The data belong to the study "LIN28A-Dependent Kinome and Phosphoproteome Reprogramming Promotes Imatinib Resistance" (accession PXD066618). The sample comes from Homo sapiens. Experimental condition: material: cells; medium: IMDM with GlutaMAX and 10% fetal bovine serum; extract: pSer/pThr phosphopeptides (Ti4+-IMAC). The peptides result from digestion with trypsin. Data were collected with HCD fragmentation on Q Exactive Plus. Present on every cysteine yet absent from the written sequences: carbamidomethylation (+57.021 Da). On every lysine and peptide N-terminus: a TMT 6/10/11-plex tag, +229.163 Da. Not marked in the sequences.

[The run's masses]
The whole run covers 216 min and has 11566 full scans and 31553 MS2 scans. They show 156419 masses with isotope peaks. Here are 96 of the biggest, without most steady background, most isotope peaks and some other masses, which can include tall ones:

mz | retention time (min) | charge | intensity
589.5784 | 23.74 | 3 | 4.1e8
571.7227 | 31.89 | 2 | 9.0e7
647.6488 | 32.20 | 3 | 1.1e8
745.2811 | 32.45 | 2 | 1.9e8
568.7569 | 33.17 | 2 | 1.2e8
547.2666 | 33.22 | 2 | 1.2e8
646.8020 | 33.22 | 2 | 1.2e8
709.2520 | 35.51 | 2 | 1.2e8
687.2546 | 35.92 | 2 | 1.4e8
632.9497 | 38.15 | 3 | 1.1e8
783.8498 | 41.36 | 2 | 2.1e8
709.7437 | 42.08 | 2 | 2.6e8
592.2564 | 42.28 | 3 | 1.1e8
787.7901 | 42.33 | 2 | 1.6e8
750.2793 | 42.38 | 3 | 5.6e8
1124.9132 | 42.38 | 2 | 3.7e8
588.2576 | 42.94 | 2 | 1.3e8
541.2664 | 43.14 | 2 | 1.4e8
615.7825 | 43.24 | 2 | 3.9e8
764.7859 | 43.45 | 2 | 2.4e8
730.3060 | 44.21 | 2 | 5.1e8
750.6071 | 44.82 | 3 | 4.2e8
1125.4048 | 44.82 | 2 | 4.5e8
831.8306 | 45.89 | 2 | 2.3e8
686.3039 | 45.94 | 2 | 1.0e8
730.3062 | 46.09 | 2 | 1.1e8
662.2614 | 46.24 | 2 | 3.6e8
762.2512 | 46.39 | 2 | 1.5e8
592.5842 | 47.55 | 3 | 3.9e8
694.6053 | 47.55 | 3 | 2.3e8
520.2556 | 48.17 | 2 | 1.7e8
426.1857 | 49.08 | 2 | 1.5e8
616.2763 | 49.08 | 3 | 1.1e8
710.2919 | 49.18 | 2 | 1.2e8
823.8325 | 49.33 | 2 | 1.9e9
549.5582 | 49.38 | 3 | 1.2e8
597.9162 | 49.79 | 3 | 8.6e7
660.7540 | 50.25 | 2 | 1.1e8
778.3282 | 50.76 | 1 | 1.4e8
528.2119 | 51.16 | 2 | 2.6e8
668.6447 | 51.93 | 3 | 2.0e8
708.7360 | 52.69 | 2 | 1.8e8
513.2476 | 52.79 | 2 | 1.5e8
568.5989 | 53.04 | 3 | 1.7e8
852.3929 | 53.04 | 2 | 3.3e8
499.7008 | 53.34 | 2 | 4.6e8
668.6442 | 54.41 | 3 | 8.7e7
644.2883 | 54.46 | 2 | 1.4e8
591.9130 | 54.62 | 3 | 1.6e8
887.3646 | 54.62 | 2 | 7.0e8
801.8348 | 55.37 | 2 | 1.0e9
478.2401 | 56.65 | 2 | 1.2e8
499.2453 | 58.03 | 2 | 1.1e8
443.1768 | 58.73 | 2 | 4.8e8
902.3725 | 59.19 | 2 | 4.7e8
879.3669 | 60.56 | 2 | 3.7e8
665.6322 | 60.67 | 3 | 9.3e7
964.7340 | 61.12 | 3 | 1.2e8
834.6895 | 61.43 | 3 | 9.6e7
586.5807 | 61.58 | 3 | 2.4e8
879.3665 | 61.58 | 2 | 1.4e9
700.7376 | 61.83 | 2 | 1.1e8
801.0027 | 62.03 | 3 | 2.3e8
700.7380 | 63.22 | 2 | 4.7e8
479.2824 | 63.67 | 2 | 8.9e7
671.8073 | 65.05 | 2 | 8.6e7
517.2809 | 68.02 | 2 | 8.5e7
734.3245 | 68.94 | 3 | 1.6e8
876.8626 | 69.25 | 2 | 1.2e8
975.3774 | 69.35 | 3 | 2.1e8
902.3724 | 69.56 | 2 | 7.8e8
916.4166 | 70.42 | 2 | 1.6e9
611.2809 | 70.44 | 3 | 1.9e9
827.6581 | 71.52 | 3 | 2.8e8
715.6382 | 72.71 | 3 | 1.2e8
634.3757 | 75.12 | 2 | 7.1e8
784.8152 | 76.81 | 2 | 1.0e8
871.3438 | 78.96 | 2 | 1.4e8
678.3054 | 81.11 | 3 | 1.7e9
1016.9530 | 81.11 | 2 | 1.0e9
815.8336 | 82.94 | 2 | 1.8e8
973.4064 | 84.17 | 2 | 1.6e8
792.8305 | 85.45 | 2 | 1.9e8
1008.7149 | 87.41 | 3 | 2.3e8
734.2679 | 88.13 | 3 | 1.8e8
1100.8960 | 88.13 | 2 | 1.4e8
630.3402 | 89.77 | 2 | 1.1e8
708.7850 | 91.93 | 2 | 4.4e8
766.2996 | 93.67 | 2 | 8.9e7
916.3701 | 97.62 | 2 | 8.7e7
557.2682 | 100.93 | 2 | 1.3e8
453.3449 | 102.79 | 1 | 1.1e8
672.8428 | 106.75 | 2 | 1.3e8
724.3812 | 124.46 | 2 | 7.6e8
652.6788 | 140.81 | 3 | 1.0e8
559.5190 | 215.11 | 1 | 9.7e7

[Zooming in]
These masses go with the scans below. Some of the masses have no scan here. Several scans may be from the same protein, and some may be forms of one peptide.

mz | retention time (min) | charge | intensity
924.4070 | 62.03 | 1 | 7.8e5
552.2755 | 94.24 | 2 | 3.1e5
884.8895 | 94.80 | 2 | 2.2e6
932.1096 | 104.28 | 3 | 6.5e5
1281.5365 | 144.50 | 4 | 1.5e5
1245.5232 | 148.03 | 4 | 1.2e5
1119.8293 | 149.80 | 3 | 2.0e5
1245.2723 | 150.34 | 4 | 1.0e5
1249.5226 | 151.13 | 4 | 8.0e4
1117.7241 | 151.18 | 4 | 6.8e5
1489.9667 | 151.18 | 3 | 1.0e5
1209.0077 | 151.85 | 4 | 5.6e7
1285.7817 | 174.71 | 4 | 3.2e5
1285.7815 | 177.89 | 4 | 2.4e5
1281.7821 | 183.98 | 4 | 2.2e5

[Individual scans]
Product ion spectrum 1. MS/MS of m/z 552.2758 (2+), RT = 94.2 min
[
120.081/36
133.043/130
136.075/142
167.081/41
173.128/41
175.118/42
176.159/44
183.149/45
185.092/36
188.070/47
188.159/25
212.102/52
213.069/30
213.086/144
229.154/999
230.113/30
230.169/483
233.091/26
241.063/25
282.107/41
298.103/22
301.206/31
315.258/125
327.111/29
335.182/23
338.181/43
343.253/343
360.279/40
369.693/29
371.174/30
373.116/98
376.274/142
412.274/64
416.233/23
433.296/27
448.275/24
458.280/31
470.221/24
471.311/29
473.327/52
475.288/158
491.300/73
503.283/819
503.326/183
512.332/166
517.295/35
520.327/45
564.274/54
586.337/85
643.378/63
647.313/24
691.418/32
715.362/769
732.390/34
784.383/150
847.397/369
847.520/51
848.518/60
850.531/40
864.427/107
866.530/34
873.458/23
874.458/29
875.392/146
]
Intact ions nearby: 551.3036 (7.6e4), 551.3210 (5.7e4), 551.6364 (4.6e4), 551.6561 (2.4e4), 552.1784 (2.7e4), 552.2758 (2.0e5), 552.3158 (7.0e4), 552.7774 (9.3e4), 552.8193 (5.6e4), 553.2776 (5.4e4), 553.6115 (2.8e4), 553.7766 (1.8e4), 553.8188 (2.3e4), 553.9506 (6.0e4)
What each peak is:
* 229.154 = y2
* 503.283 = b2
* 715.362 = b4
* 230.169 = whole tag
* 847.397 = a5
* 343.253 = b1
* 475.288 = a2
* 875.392 = b5
* 213.086 = int. PD
* 133.043 = immonium C(cam)
* 315.258 = a1
* 373.116 = int. CPD
* 185.092 = int. PD-CO
* 371.174 = y3-H2O
Peptide candidates:
- LCPDCPL [0.85]

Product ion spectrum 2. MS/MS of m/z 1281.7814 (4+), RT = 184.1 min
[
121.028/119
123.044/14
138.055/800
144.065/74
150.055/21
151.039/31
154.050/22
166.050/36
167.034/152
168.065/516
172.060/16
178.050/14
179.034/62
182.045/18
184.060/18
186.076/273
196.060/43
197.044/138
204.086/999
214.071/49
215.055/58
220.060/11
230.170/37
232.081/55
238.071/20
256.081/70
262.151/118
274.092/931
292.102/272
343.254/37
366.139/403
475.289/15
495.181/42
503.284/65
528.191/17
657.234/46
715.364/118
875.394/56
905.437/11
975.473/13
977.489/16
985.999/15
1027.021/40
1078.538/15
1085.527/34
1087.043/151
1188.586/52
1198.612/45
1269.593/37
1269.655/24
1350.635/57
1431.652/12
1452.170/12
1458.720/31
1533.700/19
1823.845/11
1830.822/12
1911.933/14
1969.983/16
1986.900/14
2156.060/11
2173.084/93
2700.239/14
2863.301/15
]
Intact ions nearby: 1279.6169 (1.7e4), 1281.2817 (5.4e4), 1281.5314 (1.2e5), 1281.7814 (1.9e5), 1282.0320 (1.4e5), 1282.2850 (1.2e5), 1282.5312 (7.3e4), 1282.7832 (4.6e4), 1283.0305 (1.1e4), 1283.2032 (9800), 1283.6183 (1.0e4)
What each peak is:
* 204.086 = HexNAc
* 274.092 = NeuAc-H2O
* 138.055 = HexNAc fragment
* 168.065 = HexNAc-2H2O
* 366.139 = HexHexNAc
* 186.076 = HexNAc-H2O
* 292.102 = NeuAc
* 1087.043 = Y1^2+
* 262.151 = y2
* 715.364 = b4
* 2173.084 = Y1
* 144.065 = HexNAc fragment
* 503.284 = b2
* 1350.635 = Y4^2+
* 875.394 = b5
* 1188.586 = Y2^2+
* 657.234 = HexHexNAcNeuAc
* 1198.612 = b8
* 343.254 = b1
* 230.170 = whole tag
* 1085.527 = b7
* 1269.655 = b9
* 528.191 = Hex2HexNAc
* 475.289 = a2
* 1431.652 = Y5^2+
Peptide candidates:
- LCPDCPLLAPLN[Glycan:HexNAc5Hex6NeuAc4]DSR with an M+2 precursor [0.90]

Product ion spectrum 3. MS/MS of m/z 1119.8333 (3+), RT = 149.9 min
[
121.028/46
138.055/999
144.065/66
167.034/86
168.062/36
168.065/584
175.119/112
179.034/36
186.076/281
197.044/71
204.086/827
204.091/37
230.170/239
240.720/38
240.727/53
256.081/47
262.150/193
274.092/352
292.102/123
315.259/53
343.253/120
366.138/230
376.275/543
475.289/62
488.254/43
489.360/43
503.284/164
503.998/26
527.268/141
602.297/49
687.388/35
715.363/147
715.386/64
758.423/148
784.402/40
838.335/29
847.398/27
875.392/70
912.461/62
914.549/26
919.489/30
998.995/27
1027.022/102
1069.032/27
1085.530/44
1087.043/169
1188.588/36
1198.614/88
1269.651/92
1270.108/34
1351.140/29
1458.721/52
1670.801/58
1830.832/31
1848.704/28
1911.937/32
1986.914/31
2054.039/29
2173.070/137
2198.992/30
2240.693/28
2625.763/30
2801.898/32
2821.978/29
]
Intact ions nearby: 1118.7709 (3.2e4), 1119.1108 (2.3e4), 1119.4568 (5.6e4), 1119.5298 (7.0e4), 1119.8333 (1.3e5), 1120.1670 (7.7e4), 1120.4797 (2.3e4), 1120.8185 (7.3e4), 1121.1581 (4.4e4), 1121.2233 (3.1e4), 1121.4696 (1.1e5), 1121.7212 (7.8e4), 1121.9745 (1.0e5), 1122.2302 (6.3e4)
What each peak is:
* 138.055 = HexNAc fragment
* 204.086 = HexNAc
* 168.065 = HexNAc-2H2O
* 274.092 = NeuAc-H2O
* 186.076 = HexNAc-H2O
* 230.170 = whole tag
* 366.138 = HexHexNAc
* 262.150 = y2
* 1087.043 = Y1^2+
* 503.284 = b2
* 715.363 = b4
* 2173.070 = Y1
* 292.102 = NeuAc
* 343.253 = b1
* 175.119 = y1
* 1269.651 = b9
* 1198.614 = b8
* 875.392 = b5
* 144.065 = HexNAc fragment
* 475.289 = a2
* 315.259 = a1
* 1085.530 = b7
* 1188.588 = Y2^2+
* 847.398 = a5
Peptide candidates:
- LCPDCPLLAPLN[Glycan:HexNAc3Hex3NeuAc1]DSR with an M+1 precursor [0.90]

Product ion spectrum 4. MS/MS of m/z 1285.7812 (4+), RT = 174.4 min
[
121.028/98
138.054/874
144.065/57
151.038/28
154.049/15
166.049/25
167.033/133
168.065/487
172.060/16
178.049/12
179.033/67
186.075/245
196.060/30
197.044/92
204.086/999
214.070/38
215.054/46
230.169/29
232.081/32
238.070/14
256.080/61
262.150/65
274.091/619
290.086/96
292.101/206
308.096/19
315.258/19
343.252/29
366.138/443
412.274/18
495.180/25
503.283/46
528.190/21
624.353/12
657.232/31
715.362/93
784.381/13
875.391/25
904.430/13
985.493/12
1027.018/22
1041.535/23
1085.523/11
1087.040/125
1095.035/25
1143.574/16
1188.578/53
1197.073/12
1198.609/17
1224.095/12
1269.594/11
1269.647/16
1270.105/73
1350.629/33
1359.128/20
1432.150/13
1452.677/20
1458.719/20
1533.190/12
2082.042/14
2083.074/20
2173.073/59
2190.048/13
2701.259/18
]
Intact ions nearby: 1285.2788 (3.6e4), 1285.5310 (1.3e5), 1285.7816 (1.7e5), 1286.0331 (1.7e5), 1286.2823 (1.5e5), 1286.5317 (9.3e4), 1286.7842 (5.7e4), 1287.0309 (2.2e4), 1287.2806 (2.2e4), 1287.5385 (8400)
What each peak is:
* 204.086 = HexNAc
* 138.054 = HexNAc fragment
* 274.091 = NeuAc-H2O
* 168.065 = HexNAc-2H2O
* 366.138 = HexHexNAc
* 186.075 = HexNAc-H2O
* 292.101 = NeuAc
* 1087.040 = Y1^2+
* 290.086 = NeuGc-H2O
* 715.362 = b4
* 1270.105 = Y3^2+ 13C
* 262.150 = y2
* 2173.073 = Y1
* 144.065 = HexNAc fragment
* 1188.578 = Y2^2+
* 503.283 = b2
* 1350.629 = Y4^2+
* 657.232 = HexHexNAcNeuAc
* 230.169 = whole tag
* 343.252 = b1
* 875.391 = b5
* 528.190 = Hex2HexNAc
* 308.096 = NeuGc
* 315.258 = a1
* 1198.609 = b8
* 1269.647 = b9
* 985.493 = Y0^2+
* 1269.594 = Y3^2+
* 1085.523 = b7
Peptide candidates:
- LCPDCPLLAPLN[Glycan:HexNAc5Hex6NeuAc3NeuGc1]DSR with an M+2 precursor [0.90]

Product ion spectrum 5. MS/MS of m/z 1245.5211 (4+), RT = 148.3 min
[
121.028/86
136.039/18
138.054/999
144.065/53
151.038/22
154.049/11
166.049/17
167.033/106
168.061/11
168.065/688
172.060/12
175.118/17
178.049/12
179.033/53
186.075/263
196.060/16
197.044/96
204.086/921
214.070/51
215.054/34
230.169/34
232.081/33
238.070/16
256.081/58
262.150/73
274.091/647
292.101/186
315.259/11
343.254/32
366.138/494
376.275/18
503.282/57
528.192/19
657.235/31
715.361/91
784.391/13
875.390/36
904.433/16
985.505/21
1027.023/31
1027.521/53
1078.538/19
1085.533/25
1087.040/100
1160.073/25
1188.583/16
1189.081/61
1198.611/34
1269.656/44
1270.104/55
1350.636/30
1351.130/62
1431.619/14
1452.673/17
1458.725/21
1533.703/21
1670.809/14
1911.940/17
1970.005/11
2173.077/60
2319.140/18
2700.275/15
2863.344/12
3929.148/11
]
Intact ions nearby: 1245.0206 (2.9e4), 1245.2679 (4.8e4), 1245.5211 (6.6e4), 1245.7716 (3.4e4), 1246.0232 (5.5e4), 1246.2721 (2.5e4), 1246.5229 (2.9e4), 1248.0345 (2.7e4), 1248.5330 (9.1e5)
What each peak is:
* 138.054 = HexNAc fragment
* 204.086 = HexNAc
* 168.065 = HexNAc-2H2O
* 274.091 = NeuAc-H2O
* 366.138 = HexHexNAc
* 186.075 = HexNAc-H2O
* 292.101 = NeuAc
* 1087.040 = Y1^2+
* 715.361 = b4
* 262.150 = y2
* 1351.130 = Y4^2+ 13C
* 1189.081 = Y2^2+ 13C
* 2173.077 = Y1
* 503.282 = b2
* 144.065 = HexNAc fragment
* 1269.656 = b9
* 875.390 = b5
* 230.169 = whole tag
* 1198.611 = b8
* 343.254 = b1
* 657.235 = HexHexNAcNeuAc
* 1350.636 = Y4^2+
* 1085.533 = b7
* 1160.073 = Y1+Fuc^2+
* 985.505 = Y0^2+
* 528.192 = Hex2HexNAc
* 2319.140 = Y1+Fuc
* 175.118 = y1
* 1188.583 = Y2^2+
* 2700.275 = Y4
* 315.259 = a1
* 1970.005 = Y0
Peptide candidates:
- LCPDCPLLAPLN[Glycan:HexNAc5Hex6Fuc1NeuAc3]DSR with an M+2 precursor [0.90]

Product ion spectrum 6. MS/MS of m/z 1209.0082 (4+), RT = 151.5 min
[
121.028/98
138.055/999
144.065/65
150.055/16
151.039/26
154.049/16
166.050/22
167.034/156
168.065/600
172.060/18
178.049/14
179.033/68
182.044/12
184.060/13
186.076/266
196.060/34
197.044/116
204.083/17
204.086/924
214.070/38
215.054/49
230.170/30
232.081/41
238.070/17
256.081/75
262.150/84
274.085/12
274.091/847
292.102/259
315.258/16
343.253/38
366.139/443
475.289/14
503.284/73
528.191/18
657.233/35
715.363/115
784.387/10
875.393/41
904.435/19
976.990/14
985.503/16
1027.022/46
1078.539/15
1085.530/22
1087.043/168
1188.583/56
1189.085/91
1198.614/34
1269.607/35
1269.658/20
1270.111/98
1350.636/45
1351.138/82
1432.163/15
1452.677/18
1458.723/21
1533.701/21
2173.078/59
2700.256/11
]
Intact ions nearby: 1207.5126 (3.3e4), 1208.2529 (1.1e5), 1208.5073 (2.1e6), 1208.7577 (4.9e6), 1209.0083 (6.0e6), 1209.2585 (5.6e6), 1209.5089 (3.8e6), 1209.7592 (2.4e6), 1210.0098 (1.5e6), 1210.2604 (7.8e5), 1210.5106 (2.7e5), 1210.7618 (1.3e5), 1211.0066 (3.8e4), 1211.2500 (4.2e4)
What each peak is:
* 138.055 = HexNAc fragment
* 204.086 = HexNAc
* 274.091 = NeuAc-H2O
* 168.065 = HexNAc-2H2O
* 366.139 = HexHexNAc
* 186.076 = HexNAc-H2O
* 292.102 = NeuAc
* 1087.043 = Y1^2+
* 715.363 = b4
* 1270.111 = Y3^2+ 13C
* 1189.085 = Y2^2+ 13C
* 262.150 = y2
* 1351.138 = Y4^2+ 13C
* 503.284 = b2
* 144.065 = HexNAc fragment
* 2173.078 = Y1
* 1188.583 = Y2^2+
* 1350.636 = Y4^2+
* 875.393 = b5
* 343.253 = b1
* 1269.607 = Y3^2+
* 657.233 = HexHexNAcNeuAc
* 1198.614 = b8
* 230.170 = whole tag
* 1085.530 = b7
* 1269.658 = b9
* 528.191 = Hex2HexNAc
* 985.503 = Y0^2+
* 315.258 = a1
* 475.289 = a2
* 2700.256 = Y4
Peptide candidates:
- LCPDCPLLAPLN[Glycan:HexNAc5Hex6NeuAc3]DSR with an M+2 precursor [0.90]

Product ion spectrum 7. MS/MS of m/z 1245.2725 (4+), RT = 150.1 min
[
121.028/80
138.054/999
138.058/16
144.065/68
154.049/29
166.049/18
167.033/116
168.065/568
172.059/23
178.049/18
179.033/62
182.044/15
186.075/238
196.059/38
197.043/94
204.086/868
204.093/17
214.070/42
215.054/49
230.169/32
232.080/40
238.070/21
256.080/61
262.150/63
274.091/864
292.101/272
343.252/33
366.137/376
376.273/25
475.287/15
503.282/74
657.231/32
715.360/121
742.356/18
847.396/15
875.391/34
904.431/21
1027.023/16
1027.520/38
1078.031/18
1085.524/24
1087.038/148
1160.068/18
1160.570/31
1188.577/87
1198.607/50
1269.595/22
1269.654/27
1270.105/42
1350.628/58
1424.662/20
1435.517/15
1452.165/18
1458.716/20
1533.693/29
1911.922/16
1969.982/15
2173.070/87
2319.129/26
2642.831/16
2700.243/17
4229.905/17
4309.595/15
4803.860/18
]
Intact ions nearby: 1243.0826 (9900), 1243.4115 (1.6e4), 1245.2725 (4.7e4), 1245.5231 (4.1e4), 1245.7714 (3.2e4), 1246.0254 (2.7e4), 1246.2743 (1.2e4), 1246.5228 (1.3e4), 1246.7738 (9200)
What each peak is:
* 138.054 = HexNAc fragment
* 204.086 = HexNAc
* 274.091 = NeuAc-H2O
* 168.065 = HexNAc-2H2O
* 366.137 = HexHexNAc
* 292.101 = NeuAc
* 186.075 = HexNAc-H2O
* 1087.038 = Y1^2+
* 715.360 = b4
* 1188.577 = Y2^2+
* 2173.070 = Y1
* 503.282 = b2
* 144.065 = HexNAc fragment
* 262.150 = y2
* 1350.628 = Y4^2+
* 1198.607 = b8
* 1270.105 = Y3^2+ 13C
* 875.391 = b5
* 343.252 = b1
* 230.169 = whole tag
* 657.231 = HexHexNAcNeuAc
* 1160.570 = Y1+Fuc^2+ 13C
* 1269.654 = b9
* 2319.129 = Y1+Fuc
* 1085.524 = b7
* 1269.595 = Y3^2+
* 1160.068 = Y1+Fuc^2+
* 2700.243 = Y4
* 1969.982 = Y0
* 475.287 = a2
* 847.396 = a5
Peptide candidates:
- LCPDCPLLAPLN[Glycan:HexNAc5Hex6Fuc1NeuAc3]DSR with an M+1 precursor [0.90]

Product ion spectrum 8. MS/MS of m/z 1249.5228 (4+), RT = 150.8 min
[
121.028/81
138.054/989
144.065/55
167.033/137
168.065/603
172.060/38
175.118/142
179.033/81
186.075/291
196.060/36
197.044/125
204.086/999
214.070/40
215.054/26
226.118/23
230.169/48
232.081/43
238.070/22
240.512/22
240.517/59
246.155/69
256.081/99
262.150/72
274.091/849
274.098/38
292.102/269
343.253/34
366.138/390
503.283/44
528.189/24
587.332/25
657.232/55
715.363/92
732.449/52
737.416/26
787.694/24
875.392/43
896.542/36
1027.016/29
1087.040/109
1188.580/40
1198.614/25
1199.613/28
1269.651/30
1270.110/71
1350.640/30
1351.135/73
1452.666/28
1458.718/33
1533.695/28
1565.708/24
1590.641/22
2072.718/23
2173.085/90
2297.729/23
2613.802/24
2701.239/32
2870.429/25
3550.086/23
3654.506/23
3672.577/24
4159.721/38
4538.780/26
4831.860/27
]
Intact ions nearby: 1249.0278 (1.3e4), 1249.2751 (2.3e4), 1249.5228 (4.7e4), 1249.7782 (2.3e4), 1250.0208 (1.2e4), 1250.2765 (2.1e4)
What each peak is:
* 204.086 = HexNAc
* 138.054 = HexNAc fragment
* 274.091 = NeuAc-H2O
* 168.065 = HexNAc-2H2O
* 366.138 = HexHexNAc
* 186.075 = HexNAc-H2O
* 292.102 = NeuAc
* 175.118 = y1
* 1087.040 = Y1^2+
* 715.363 = b4
* 2173.085 = Y1
* 1351.135 = Y4^2+ 13C
* 262.150 = y2
* 657.232 = HexHexNAcNeuAc
* 144.065 = HexNAc fragment
* 230.169 = whole tag
* 503.283 = b2
* 875.392 = b5
* 1188.580 = Y2^2+
* 343.253 = b1
* 1350.640 = Y4^2+
* 1269.651 = b9
* 1199.613 = b8 13C
* 1198.614 = b8
* 528.189 = Hex2HexNAc
Peptide candidates:
- LCPDCPLLAPLN[Glycan:HexNAc5Hex7NeuAc3]DSR with an M+2 precursor [0.90]

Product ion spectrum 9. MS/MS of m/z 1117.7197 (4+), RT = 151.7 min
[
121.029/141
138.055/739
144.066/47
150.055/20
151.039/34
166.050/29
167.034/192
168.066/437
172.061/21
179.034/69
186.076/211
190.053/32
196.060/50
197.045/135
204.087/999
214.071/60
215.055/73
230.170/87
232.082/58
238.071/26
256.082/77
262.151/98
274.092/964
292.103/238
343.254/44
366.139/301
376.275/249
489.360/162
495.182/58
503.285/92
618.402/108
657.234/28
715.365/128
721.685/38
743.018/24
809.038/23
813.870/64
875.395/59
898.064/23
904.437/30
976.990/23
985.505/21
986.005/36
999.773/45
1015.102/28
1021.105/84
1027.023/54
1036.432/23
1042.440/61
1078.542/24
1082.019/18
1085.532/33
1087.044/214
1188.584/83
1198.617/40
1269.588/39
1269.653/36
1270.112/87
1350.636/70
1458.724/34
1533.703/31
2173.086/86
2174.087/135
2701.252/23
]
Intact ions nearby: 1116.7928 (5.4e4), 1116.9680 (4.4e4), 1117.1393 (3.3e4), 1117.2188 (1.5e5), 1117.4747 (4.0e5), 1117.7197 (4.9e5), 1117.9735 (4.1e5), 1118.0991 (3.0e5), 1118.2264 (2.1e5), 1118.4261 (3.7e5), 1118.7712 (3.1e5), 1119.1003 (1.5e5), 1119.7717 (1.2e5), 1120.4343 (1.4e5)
What each peak is:
* 204.087 = HexNAc
* 274.092 = NeuAc-H2O
* 138.055 = HexNAc fragment
* 168.066 = HexNAc-2H2O
* 366.139 = HexHexNAc
* 292.103 = NeuAc
* 1087.044 = Y1^2+
* 186.076 = HexNAc-H2O
* 2174.087 = Y1 13C
* 715.365 = b4
* 262.151 = y2
* 503.285 = b2
* 230.170 = whole tag
* 2173.086 = Y1
* 1188.584 = Y2^2+
* 1350.636 = Y4^2+
* 875.395 = b5
* 144.066 = HexNAc fragment
* 343.254 = b1
* 1198.617 = b8
* 986.005 = Y0^2+ 13C
* 1269.653 = b9
* 1085.532 = b7
* 657.234 = HexHexNAcNeuAc
* 985.505 = Y0^2+
Peptide candidates:
- LCPDCPLLAPLN[Glycan:HexNAc4Hex5NeuAc3]DSR with an M+2 precursor [0.90]

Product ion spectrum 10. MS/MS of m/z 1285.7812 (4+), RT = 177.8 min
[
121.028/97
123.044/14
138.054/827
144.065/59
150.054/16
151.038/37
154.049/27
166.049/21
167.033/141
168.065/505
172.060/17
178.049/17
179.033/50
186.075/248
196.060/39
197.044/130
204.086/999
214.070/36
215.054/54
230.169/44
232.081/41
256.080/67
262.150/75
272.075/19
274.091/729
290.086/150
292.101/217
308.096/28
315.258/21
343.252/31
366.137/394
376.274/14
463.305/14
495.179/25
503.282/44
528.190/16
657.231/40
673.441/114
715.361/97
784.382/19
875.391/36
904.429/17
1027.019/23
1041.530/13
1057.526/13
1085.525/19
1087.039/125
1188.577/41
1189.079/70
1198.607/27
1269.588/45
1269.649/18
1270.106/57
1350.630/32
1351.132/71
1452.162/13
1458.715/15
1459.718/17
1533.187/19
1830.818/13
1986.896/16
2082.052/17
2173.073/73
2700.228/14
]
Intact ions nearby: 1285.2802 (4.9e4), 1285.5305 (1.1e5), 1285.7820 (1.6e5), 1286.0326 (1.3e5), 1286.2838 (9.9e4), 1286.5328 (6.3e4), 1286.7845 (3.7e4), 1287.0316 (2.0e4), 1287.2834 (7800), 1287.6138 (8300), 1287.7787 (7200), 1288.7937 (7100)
What each peak is:
* 204.086 = HexNAc
* 138.054 = HexNAc fragment
* 274.091 = NeuAc-H2O
* 168.065 = HexNAc-2H2O
* 366.137 = HexHexNAc
* 186.075 = HexNAc-H2O
* 292.101 = NeuAc
* 290.086 = NeuGc-H2O
* 1087.039 = Y1^2+
* 715.361 = b4
* 262.150 = y2
* 2173.073 = Y1
* 1351.132 = Y4^2+ 13C
* 1189.079 = Y2^2+ 13C
* 144.065 = HexNAc fragment
* 230.169 = whole tag
* 503.282 = b2
* 1188.577 = Y2^2+
* 657.231 = HexHexNAcNeuAc
* 875.391 = b5
* 1350.630 = Y4^2+
* 343.252 = b1
* 308.096 = NeuGc
* 1198.607 = b8
* 315.258 = a1
* 1085.525 = b7
* 1269.649 = b9
* 528.190 = Hex2HexNAc
* 1057.526 = a7
Peptide candidates:
- LCPDCPLLAPLN[Glycan:HexNAc5Hex6NeuAc3NeuGc1]DSR with an M+2 precursor [0.90]

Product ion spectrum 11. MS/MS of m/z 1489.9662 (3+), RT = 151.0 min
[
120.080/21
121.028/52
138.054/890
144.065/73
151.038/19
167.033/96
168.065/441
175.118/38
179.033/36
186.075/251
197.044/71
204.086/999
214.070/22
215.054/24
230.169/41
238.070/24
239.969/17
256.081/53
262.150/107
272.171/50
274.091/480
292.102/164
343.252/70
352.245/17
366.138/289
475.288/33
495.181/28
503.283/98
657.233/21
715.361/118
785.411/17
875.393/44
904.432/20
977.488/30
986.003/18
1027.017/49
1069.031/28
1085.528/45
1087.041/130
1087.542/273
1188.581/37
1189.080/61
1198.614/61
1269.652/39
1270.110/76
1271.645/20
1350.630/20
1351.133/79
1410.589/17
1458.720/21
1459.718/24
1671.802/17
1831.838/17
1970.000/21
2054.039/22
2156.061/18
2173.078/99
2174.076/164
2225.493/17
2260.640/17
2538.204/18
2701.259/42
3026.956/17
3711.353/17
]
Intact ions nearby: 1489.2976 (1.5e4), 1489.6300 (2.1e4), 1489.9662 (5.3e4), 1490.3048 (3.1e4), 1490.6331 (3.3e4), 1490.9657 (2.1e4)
What each peak is:
* 204.086 = HexNAc
* 138.054 = HexNAc fragment
* 274.091 = NeuAc-H2O
* 168.065 = HexNAc-2H2O
* 366.138 = HexHexNAc
* 1087.542 = Y1^2+ 13C
* 186.075 = HexNAc-H2O
* 292.102 = NeuAc
* 2174.076 = Y1 13C
* 1087.041 = Y1^2+
* 715.361 = b4
* 262.150 = y2
* 2173.078 = Y1
* 503.283 = b2
* 1351.133 = Y4^2+ 13C
* 144.065 = HexNAc fragment
* 343.252 = b1
* 1198.614 = b8
* 1189.080 = Y2^2+ 13C
* 1085.528 = b7
* 875.393 = b5
* 230.169 = whole tag
* 1269.652 = b9
* 175.118 = y1
* 1188.581 = Y2^2+
* 475.288 = a2
* 657.233 = HexHexNAcNeuAc
* 1970.000 = Y0
* 1350.630 = Y4^2+
* 2538.204 = Y3
Peptide candidates:
- LCPDCPLLAPLN[Glycan:HexNAc4Hex5NeuAc3]DSR with an M+2 precursor [0.90]

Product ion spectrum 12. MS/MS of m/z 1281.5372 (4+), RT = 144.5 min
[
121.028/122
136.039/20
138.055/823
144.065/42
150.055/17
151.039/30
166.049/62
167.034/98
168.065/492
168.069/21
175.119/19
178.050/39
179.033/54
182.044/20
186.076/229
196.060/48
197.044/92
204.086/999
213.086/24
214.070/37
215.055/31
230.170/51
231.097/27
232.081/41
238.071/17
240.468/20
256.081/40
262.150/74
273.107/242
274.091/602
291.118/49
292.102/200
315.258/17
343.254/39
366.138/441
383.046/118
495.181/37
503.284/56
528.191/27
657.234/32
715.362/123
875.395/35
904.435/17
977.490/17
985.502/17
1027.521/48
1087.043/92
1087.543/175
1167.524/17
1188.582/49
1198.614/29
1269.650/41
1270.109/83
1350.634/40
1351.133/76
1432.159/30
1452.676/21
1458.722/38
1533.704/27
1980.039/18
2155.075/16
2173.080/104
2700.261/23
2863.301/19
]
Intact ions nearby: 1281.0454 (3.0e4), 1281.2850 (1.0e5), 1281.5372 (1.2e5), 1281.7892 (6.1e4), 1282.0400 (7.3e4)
What each peak is:
* 204.086 = HexNAc
* 138.055 = HexNAc fragment
* 274.091 = NeuAc-H2O
* 168.065 = HexNAc-2H2O
* 366.138 = HexHexNAc
* 186.076 = HexNAc-H2O
* 292.102 = NeuAc
* 1087.543 = Y1^2+ 13C
* 715.362 = b4
* 2173.080 = Y1
* 1087.043 = Y1^2+
* 1351.133 = Y4^2+ 13C
* 262.150 = y2
* 503.284 = b2
* 230.170 = whole tag
* 1188.582 = Y2^2+
* 144.065 = HexNAc fragment
* 1269.650 = b9
* 1350.634 = Y4^2+
* 343.254 = b1
* 875.395 = b5
* 657.234 = HexHexNAcNeuAc
* 1198.614 = b8
* 528.191 = Hex2HexNAc
* 213.086 = int. PD
* 2700.261 = Y4
* 175.119 = y1
* 315.258 = a1
* 985.502 = Y0^2+
Peptide candidates:
- LCPDCPLLAPLN[Glycan:HexNAc5Hex6NeuAc4]DSR with an M+1 precursor [0.90]

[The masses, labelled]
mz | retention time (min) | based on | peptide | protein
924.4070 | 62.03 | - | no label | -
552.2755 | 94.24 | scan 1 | LCPDCPL | AHSG of Bos taurus, a contaminant
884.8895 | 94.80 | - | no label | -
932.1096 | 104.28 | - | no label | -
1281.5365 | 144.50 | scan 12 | LCPDCPLLAPLN[Glycan:HexNAc5Hex6NeuAc4]DSR with an M+1 precursor | AHSG of Bos taurus, a contaminant
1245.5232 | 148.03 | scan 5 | LCPDCPLLAPLN[Glycan:HexNAc5Hex6Fuc1NeuAc3]DSR with an M+2 precursor | AHSG of Bos taurus, a contaminant
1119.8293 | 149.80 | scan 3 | LCPDCPLLAPLN[Glycan:HexNAc3Hex3NeuAc1]DSR with an M+1 precursor | AHSG of Bos taurus, a contaminant
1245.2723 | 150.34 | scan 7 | LCPDCPLLAPLN[Glycan:HexNAc5Hex6Fuc1NeuAc3]DSR with an M+1 precursor | AHSG of Bos taurus, a contaminant
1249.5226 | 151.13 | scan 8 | LCPDCPLLAPLN[Glycan:HexNAc5Hex7NeuAc3]DSR with an M+2 precursor | AHSG of Bos taurus, a contaminant
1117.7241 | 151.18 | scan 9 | LCPDCPLLAPLN[Glycan:HexNAc4Hex5NeuAc3]DSR with an M+2 precursor | AHSG of Bos taurus, a contaminant
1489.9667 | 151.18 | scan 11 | LCPDCPLLAPLN[Glycan:HexNAc4Hex5NeuAc3]DSR with an M+2 precursor | AHSG of Bos taurus, a contaminant
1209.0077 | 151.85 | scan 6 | LCPDCPLLAPLN[Glycan:HexNAc5Hex6NeuAc3]DSR with an M+2 precursor | AHSG of Bos taurus, a contaminant
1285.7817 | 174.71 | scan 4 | LCPDCPLLAPLN[Glycan:HexNAc5Hex6NeuAc3NeuGc1]DSR with an M+2 precursor | AHSG of Bos taurus, a contaminant
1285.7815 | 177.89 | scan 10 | LCPDCPLLAPLN[Glycan:HexNAc5Hex6NeuAc3NeuGc1]DSR with an M+2 precursor | AHSG of Bos taurus, a contaminant
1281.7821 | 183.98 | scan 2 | LCPDCPLLAPLN[Glycan:HexNAc5Hex6NeuAc4]DSR with an M+2 precursor | AHSG of Bos taurus, a contaminant

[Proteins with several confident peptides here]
- Scans 1, 2, 3, 4, 5, 6, 7, 8, 9, 10, 11 and 12: 2 peptides of Alpha-2-HS-glycoprotein (AHSG, P12763, Bos taurus), a common contaminant. These scans cover residues 145-159 of its 359 residues.